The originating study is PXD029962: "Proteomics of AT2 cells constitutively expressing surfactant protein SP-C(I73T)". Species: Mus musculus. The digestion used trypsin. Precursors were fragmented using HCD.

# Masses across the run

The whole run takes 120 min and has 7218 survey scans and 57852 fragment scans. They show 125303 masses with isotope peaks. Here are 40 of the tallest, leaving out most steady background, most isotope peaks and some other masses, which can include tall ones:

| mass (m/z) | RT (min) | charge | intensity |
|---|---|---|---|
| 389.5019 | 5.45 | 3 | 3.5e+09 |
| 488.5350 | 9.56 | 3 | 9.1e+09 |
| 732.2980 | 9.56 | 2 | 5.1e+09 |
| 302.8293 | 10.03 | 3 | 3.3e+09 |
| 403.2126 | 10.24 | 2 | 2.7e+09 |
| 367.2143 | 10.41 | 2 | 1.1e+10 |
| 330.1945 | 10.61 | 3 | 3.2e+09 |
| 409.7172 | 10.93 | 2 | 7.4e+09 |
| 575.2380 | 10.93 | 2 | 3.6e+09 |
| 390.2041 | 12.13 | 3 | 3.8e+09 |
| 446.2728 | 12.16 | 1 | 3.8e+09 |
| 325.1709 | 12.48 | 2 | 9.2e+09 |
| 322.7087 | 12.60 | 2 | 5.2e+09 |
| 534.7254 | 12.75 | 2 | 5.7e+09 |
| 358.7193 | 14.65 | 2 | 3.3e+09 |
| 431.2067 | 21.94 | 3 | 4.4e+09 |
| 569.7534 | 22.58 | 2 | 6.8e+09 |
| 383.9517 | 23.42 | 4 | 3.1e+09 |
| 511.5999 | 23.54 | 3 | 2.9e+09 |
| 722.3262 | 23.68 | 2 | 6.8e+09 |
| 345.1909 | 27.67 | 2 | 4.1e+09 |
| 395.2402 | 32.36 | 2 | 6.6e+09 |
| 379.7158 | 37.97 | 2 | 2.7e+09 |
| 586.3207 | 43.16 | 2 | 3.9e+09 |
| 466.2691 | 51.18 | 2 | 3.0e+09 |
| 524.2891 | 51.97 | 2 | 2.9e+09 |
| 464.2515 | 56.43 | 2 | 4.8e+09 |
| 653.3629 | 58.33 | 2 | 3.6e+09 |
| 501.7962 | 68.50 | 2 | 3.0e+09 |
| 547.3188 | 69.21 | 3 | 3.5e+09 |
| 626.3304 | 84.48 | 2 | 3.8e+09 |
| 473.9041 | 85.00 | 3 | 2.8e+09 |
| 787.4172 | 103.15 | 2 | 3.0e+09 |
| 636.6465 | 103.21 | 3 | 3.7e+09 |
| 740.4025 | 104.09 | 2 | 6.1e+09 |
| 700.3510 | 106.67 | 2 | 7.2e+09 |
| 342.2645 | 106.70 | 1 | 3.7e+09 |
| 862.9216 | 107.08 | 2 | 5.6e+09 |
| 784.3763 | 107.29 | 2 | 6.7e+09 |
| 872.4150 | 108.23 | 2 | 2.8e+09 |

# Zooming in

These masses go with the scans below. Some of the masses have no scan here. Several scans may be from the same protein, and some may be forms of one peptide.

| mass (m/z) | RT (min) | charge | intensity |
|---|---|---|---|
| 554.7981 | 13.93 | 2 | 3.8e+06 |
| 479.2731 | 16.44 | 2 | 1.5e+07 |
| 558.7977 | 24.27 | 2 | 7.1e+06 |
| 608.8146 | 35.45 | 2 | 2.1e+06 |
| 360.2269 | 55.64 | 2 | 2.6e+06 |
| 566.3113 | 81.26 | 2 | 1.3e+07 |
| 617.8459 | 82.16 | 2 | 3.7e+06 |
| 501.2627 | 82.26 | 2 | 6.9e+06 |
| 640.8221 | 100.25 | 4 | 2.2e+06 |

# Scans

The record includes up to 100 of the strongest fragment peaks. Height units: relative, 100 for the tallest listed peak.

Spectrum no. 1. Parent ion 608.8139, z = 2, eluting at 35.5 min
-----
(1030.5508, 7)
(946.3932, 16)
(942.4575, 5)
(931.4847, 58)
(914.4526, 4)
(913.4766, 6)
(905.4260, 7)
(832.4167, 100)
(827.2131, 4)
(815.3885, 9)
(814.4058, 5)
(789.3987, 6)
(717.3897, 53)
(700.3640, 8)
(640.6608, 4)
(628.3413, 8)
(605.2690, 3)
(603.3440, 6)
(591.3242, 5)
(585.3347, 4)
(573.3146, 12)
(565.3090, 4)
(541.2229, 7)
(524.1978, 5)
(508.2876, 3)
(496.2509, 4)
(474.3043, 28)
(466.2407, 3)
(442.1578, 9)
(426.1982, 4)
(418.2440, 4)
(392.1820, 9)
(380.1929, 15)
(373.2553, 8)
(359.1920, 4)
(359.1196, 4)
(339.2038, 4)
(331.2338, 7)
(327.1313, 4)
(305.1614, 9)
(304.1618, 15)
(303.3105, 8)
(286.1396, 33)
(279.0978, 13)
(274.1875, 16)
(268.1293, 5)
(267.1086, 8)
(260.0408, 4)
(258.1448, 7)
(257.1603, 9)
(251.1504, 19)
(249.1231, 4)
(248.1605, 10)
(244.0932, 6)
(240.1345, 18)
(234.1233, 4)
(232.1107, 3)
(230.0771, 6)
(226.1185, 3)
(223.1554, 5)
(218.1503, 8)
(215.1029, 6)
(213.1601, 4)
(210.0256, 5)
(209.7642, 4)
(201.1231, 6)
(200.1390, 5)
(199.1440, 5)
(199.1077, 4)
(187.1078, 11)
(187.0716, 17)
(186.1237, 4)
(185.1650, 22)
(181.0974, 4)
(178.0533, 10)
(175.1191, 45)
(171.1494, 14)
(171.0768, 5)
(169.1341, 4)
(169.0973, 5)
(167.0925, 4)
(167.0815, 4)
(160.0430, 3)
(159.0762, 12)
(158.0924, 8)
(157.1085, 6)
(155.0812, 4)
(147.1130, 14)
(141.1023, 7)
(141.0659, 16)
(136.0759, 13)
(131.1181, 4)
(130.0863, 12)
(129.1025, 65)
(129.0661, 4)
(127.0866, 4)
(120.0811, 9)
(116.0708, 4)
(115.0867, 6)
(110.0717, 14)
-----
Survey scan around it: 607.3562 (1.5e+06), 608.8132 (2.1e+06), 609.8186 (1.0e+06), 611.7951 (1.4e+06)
What it could be:
1) ADVVDNETVVR	confident, 99%
From: Epithelial splicing regulatory protein 2 (Esrp2, Q8K0G8)
Peak annotations: {"157.1085": "y1-18", "158.0924": "y1-17", "159.0762": "a2", "171.1494": "internal-VV-28", "175.1191": "y1", "187.0716": "b2", "187.1078": "internal-DV-28", "199.1440": "internal-VV", "201.1231": "internal-TV", "215.1029": "internal-DV", "230.0771": "internal-DN", "244.0932": "internal-NE", "257.1603": "y2-17", "258.1448": "a3", "268.1293": "b3-18", "274.1875": "y2", "286.1396": "b3", "359.1196": "internal-DNE", "373.2553": "y3", "474.3043": "y4", "585.3347": "y5-18", "603.3440": "y5", "700.3640": "y6-17", "717.3897": "y6", "814.4058": "y7-18", "815.3885": "y7-17", "832.4167": "y7", "913.4766": "y8-18", "914.4526": "y8-17", "931.4847": "y8", "1030.5508": "y9"}

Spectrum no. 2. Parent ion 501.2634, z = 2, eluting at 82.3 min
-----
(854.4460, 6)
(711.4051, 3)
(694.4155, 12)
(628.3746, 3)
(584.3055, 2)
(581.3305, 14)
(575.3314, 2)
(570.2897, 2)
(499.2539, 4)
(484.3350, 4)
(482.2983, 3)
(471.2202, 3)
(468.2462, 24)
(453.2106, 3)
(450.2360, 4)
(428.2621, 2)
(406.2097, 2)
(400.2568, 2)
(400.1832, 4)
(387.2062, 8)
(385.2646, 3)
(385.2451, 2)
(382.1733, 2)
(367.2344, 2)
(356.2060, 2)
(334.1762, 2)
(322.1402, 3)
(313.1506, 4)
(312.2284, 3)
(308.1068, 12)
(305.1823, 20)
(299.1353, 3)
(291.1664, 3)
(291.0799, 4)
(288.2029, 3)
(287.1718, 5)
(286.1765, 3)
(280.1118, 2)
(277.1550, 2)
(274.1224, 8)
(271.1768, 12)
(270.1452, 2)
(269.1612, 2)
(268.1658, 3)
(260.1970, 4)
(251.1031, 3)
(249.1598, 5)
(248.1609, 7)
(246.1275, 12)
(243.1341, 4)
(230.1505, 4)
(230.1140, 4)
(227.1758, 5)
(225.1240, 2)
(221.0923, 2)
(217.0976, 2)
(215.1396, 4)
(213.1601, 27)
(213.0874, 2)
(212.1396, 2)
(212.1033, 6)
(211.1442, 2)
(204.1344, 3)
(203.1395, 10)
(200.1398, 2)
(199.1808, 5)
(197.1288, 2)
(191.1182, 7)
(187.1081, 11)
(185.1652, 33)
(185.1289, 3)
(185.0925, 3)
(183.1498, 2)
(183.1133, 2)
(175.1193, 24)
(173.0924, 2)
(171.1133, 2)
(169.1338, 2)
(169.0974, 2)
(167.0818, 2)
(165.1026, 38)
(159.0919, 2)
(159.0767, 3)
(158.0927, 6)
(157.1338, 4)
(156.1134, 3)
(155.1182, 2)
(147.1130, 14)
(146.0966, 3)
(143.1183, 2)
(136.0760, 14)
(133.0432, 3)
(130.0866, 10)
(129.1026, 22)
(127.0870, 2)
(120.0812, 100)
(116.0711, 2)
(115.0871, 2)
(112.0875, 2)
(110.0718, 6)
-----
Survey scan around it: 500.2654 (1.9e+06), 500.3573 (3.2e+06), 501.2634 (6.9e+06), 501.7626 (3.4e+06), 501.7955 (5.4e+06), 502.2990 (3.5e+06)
What it could be:
1) FC[Carbamidomethyl]LLYGTK	confident, 99%
From: Acyl-coenzyme A oxidase-like protein (Acoxl, Q9DBS4)
Peak annotations: {"120.0812": "immonium F", "129.1026": "y1-18", "130.0866": "y1-17", "133.0432": "immonium C(cam)", "136.0760": "immonium Y", "147.1130": "y1", "230.1505": "y2-18", "248.1609": "y2", "280.1118": "a2", "287.1718": "y3-18", "291.1664": "y5^2", "305.1823": "y3", "308.1068": "b2", "322.1402": "internal-YGT", "334.1762": "internal-LYG", "387.2062": "internal-C[Carbamidomethyl]LL", "450.2360": "y4-18", "468.2462": "y4", "581.3305": "y5", "694.4155": "y6", "854.4460": "y7"}

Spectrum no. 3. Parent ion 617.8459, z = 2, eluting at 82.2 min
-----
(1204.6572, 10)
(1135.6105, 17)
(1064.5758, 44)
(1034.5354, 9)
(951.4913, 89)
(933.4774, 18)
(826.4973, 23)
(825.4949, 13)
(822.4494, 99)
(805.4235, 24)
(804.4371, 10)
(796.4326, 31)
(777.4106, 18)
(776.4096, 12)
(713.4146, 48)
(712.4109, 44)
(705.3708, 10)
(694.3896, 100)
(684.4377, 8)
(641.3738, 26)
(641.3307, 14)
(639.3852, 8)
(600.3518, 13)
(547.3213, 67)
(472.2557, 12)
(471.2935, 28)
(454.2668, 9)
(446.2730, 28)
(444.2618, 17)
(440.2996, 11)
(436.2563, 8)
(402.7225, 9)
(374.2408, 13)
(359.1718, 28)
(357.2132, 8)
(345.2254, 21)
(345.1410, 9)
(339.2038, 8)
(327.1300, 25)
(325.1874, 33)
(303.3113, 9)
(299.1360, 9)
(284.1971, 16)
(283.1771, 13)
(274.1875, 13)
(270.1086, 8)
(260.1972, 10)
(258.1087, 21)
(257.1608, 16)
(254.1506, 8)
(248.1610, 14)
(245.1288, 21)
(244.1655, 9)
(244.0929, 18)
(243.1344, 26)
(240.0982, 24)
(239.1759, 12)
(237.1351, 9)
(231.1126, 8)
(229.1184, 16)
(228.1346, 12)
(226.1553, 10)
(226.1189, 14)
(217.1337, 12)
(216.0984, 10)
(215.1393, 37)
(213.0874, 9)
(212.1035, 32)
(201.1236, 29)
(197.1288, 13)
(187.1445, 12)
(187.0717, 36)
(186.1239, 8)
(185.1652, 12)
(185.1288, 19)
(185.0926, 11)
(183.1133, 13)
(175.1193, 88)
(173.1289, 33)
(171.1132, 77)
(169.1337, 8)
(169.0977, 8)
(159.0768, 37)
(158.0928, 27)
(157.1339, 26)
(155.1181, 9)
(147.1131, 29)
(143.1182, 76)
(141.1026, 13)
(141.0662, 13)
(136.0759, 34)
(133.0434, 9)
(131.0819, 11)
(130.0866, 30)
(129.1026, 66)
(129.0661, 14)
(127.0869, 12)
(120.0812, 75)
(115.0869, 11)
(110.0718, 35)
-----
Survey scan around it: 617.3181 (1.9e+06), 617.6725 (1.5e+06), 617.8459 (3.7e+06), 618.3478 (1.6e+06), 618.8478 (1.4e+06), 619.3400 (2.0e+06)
What it could be:
1) VALEQFTTAVR	confident, 99%
From: Acyl-coenzyme A oxidase-like protein (Acoxl, Q9DBS4)
Peak annotations: {"120.0812": "immonium F", "143.1182": "a2", "158.0928": "y1-17", "171.1132": "b2", "175.1193": "y1", "257.1608": "y2-17", "274.1875": "y2", "284.1971": "b3", "345.2254": "y3", "402.7225": "y7-18^2", "446.2730": "y4", "547.3213": "y5", "694.3896": "y6", "804.4371": "y7-18", "805.4235": "y7-17", "822.4494": "y7", "933.4774": "y8-18", "951.4913": "y8", "1064.5758": "y9", "1135.6105": "y10"}

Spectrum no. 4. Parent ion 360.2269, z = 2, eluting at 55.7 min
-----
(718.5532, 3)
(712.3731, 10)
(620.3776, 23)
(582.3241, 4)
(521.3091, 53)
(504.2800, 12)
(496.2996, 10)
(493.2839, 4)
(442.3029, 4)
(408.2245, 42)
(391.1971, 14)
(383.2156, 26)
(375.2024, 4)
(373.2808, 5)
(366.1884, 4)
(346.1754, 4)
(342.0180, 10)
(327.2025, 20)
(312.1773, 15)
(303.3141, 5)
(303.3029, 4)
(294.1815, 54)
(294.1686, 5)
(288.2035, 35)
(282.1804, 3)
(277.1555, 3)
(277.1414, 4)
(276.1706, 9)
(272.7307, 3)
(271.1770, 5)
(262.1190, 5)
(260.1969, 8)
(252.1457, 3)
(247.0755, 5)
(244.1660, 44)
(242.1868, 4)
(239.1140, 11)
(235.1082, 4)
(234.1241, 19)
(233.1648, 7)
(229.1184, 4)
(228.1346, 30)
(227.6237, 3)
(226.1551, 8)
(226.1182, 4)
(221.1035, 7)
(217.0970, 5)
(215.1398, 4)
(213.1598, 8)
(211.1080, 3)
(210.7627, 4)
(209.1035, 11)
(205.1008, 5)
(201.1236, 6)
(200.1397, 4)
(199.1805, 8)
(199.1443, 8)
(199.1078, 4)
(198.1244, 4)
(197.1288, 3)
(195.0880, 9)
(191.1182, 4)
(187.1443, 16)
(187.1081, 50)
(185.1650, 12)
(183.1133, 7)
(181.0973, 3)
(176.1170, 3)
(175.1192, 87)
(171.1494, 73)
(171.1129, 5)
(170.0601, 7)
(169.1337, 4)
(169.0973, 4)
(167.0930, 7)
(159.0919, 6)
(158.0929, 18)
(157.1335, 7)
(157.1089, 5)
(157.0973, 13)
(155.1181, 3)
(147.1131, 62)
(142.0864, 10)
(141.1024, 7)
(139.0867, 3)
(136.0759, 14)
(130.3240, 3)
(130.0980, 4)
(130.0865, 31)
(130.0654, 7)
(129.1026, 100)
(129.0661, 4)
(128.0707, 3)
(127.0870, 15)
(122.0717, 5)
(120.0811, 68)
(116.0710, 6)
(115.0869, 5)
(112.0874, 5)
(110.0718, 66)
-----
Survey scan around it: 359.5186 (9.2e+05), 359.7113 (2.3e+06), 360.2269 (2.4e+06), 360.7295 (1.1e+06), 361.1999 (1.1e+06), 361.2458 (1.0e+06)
What it could be: no confident match

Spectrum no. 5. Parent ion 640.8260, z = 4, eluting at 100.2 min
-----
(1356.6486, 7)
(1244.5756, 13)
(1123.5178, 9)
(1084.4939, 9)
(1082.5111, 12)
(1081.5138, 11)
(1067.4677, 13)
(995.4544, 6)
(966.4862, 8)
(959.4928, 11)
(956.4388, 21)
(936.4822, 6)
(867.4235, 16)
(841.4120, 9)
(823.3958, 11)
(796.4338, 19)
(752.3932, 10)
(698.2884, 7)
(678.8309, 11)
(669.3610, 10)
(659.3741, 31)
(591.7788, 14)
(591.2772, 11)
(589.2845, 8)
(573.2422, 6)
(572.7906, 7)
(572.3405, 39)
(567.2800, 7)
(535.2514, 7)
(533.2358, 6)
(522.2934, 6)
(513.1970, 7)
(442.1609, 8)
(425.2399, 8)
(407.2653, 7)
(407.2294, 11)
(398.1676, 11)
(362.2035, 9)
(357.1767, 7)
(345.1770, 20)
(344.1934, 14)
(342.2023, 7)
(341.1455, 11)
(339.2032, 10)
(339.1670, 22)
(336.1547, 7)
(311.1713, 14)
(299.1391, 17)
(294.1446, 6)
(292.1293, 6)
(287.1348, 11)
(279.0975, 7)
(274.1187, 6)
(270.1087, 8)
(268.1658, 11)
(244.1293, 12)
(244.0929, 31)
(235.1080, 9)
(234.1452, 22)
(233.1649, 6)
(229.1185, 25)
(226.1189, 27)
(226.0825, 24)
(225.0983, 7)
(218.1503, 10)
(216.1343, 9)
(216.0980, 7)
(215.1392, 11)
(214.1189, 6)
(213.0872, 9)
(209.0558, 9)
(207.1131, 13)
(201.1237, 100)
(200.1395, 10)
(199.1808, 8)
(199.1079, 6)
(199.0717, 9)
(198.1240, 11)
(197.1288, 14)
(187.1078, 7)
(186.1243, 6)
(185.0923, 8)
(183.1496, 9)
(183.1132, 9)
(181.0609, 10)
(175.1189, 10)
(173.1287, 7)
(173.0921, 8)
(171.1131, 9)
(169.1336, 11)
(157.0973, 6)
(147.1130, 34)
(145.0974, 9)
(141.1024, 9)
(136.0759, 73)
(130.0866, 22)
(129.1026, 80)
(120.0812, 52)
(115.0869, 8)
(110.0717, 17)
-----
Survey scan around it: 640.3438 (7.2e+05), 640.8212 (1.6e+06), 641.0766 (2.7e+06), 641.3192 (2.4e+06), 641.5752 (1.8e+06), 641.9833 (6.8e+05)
What it could be:
1) ENLLDKFGSVTPDGQYHSPIQSK	confident, 99%
From: Acyl-coenzyme A oxidase-like protein (Acoxl, Q9DBS4)
Peak annotations: {"110.0717": "immonium H", "120.0812": "immonium F", "129.1026": "y1-18", "130.0866": "y1-17", "136.0759": "immonium Y", "147.1130": "y1", "173.0921": "y3-17^2", "216.0980": "a2", "216.1343": "y2-18", "226.0825": "b2-18", "226.1189": "internal-GSV-18", "234.1452": "y2", "244.0929": "b2", "244.1293": "internal-GSV", "270.1087": "internal-PDG", "274.1187": "internal-FGS-18", "292.1293": "internal-FGS", "339.1670": "b3-18", "339.2032": "internal-PIQ", "342.2023": "internal-LLD", "344.1934": "y3-18", "345.1770": "y3-17", "357.1767": "b3", "362.2035": "y3", "398.1676": "internal-PDGQ", "567.2800": "b5-18", "572.3405": "y5", "572.7906": "y10^2", "659.3741": "y6", "678.8309": "y12^2", "698.2884": "internal-PDGQYH", "796.4338": "y7", "959.4928": "y8", "1356.6486": "y12"}

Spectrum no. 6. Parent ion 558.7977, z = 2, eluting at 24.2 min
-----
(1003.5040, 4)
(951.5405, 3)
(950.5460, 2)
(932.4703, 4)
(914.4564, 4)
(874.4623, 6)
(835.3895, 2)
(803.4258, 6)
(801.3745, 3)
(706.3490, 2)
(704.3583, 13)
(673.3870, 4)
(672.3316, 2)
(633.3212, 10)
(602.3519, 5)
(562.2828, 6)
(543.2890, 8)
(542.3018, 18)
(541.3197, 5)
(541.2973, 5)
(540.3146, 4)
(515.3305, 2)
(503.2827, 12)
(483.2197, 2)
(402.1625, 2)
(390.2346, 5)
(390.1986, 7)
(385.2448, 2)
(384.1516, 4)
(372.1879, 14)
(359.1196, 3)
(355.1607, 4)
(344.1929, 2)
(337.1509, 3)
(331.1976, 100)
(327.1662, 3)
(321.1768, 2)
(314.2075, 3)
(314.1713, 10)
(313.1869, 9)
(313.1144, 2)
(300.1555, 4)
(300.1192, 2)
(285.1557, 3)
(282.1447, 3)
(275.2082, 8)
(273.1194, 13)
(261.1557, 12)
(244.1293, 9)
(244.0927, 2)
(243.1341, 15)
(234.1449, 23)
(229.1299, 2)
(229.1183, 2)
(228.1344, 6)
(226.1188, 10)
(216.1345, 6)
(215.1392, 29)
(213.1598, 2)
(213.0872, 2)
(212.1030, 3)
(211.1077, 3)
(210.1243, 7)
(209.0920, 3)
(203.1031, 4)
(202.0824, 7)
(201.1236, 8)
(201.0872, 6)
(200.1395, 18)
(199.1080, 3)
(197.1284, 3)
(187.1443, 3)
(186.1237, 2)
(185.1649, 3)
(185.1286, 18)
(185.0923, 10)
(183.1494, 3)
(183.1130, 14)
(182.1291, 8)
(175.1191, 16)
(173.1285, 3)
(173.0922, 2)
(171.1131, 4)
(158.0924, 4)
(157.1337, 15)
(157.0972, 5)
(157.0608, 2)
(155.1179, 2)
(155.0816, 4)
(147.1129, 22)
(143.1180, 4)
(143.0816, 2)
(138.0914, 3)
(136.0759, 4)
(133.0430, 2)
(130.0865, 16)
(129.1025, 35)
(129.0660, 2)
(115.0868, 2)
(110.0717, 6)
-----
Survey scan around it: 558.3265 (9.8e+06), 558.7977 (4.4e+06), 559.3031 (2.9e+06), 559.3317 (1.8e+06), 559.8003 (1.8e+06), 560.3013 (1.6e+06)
What it could be:
1) LESNAVIENK	confident, 99%
From: Coiled-coil domain containing 170 (Ccdc170, D3YXL0)
Peak annotations: {"129.1025": "y1-18", "130.0865": "y1-17", "147.1129": "y1", "215.1392": "a2", "243.1341": "b2", "244.1293": "y2-17", "261.1557": "y2", "273.1194": "internal-SNA", "285.1557": "internal-NAV", "372.1879": "y3-18", "390.1986": "y3", "402.1625": "internal-ESNA", "503.2827": "y4", "602.3519": "y5", "673.3870": "y6", "874.4623": "y8", "1003.5040": "y9"}

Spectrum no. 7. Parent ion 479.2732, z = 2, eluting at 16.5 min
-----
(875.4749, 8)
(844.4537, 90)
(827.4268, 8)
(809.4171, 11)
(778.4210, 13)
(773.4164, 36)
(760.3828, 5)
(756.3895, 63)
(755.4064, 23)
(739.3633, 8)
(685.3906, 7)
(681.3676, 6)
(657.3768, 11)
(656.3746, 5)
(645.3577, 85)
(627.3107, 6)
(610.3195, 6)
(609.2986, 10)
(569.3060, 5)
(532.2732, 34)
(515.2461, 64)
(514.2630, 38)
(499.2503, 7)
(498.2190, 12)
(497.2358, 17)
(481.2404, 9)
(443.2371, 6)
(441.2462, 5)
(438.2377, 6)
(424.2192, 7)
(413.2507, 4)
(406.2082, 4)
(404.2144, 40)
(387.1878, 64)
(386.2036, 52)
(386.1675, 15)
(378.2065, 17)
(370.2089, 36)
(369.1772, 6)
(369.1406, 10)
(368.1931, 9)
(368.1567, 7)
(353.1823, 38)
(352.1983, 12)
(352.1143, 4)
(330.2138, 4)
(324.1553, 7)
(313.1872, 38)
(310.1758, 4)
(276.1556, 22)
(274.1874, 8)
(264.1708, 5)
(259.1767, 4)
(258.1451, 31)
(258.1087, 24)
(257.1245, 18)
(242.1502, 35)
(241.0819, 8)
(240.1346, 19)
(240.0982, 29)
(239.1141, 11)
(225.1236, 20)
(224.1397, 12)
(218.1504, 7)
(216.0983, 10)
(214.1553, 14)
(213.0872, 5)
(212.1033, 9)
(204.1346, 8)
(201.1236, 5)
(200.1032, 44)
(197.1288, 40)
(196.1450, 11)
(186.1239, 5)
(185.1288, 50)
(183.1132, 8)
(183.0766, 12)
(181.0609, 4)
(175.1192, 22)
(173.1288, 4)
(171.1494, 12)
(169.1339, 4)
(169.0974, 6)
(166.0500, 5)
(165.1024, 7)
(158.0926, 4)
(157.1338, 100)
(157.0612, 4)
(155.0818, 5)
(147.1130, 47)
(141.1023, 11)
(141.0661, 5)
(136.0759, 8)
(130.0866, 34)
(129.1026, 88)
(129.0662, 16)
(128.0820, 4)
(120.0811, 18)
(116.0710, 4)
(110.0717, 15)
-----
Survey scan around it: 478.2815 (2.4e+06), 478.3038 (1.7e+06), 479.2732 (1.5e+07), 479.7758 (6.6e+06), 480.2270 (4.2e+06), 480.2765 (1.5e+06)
What it could be:
1) IAQLQQEK	confident, 99%
From: Coiled-coil domain containing 170 (Ccdc170, D3YXL0)
Peak annotations: {"129.1026": "y1-18", "130.0866": "y1-17", "147.1130": "y1", "157.1338": "a2", "185.1288": "b2", "200.1032": "internal-AQ", "214.1553": "internal-QL-28", "240.0982": "internal-QE-18", "242.1502": "internal-QL", "257.1245": "internal-QQ", "258.1087": "internal-QE", "258.1451": "y2-18", "276.1556": "y2", "313.1872": "b3", "368.1567": "internal-QQE-18", "370.2089": "internal-QLQ", "378.2065": "y6-18^2", "386.1675": "internal-QQE", "386.2036": "y3-18", "387.1878": "y3-17", "404.2144": "y3", "441.2462": "internal-AQLQ", "499.2503": "internal-LQQE", "514.2630": "y4-18", "515.2461": "y4-17", "532.2732": "y4", "645.3577": "y5", "755.4064": "y6-18", "756.3895": "y6-17", "773.4164": "y6", "827.4268": "y7-17", "844.4537": "y7"}

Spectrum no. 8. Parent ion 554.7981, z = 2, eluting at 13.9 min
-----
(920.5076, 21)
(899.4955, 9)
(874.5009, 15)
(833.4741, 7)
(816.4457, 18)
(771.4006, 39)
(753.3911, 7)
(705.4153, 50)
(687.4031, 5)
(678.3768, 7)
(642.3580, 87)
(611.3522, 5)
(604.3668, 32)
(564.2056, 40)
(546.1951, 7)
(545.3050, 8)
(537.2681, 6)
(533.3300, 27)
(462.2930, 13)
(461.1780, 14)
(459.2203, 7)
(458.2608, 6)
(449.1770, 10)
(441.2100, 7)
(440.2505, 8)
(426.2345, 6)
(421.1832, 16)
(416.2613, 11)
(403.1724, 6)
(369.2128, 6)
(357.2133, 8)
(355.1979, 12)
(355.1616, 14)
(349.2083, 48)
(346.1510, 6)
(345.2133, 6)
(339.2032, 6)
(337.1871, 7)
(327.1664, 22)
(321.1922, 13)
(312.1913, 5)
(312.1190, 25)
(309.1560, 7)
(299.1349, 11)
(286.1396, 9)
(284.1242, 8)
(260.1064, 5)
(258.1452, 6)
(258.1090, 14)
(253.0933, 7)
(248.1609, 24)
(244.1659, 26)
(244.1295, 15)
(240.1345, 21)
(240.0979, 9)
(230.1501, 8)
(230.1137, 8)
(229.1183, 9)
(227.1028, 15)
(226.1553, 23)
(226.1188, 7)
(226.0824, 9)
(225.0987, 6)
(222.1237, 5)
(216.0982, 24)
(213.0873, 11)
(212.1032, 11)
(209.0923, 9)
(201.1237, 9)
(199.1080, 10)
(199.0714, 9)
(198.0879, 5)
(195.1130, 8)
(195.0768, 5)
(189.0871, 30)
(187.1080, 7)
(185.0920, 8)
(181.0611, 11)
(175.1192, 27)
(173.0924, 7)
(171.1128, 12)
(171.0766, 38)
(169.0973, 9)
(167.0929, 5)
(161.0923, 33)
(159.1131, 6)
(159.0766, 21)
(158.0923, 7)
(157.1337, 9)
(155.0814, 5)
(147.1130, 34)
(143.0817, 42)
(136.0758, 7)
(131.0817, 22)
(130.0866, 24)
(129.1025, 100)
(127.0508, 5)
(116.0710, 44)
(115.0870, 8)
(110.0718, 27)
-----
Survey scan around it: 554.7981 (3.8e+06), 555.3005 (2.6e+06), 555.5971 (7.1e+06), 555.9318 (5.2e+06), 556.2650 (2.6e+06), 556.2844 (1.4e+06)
What it could be:
1) STSQTAAITTK	confident, 99%
From: Serine/threonine-protein phosphatase 4 regulatory subunit 3A (Ppp4r3a, Q6P2K6)
Peak annotations: {"129.1025": "y1-18", "130.0866": "y1-17", "147.1130": "y1", "161.0923": "a2", "171.0766": "b2-18", "189.0871": "b2", "226.1188": "internal-TAA-18", "230.1501": "y2-18", "244.1295": "internal-TAA", "248.1609": "y2", "258.1090": "b3-18", "349.2083": "y3", "357.2133": "internal-TAAI", "462.2930": "y4", "533.3300": "y5", "604.3668": "y6", "687.4031": "y7-18", "705.4153": "y7", "816.4457": "y8-17", "833.4741": "y8", "920.5076": "y9"}

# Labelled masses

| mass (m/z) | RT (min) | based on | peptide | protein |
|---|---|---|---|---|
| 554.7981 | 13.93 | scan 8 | STSQTAAITTK | Ppp4r3a |
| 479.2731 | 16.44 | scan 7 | IAQLQQEK | Ccdc170 |
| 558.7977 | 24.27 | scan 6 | LESNAVIENK | Ccdc170 |
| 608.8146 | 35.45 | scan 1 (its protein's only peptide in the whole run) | ADVVDNETVVR | Esrp2 (rests on one peptide) |
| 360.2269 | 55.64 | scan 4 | unassigned | - |
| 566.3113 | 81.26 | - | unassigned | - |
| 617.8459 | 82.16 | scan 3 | VALEQFTTAVR | Acoxl |
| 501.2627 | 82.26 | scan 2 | FC[Carbamidomethyl]LLYGTK | Acoxl |
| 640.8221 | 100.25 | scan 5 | ENLLDKFGSVTPDGQYHSPIQSK | Acoxl |

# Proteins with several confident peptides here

- Scans 2, 3 and 5: 3 peptides of Acyl-coenzyme A oxidase-like protein (Acoxl, Q9DBS4). These scans cover residues 228-250, 513-523 and 537-544 of its 632 residues.
- Scans 6 and 7: 2 peptides of Coiled-coil domain containing 170 (Ccdc170, D3YXL0). These scans cover residues 474-483 and 514-521 of its 722 residues.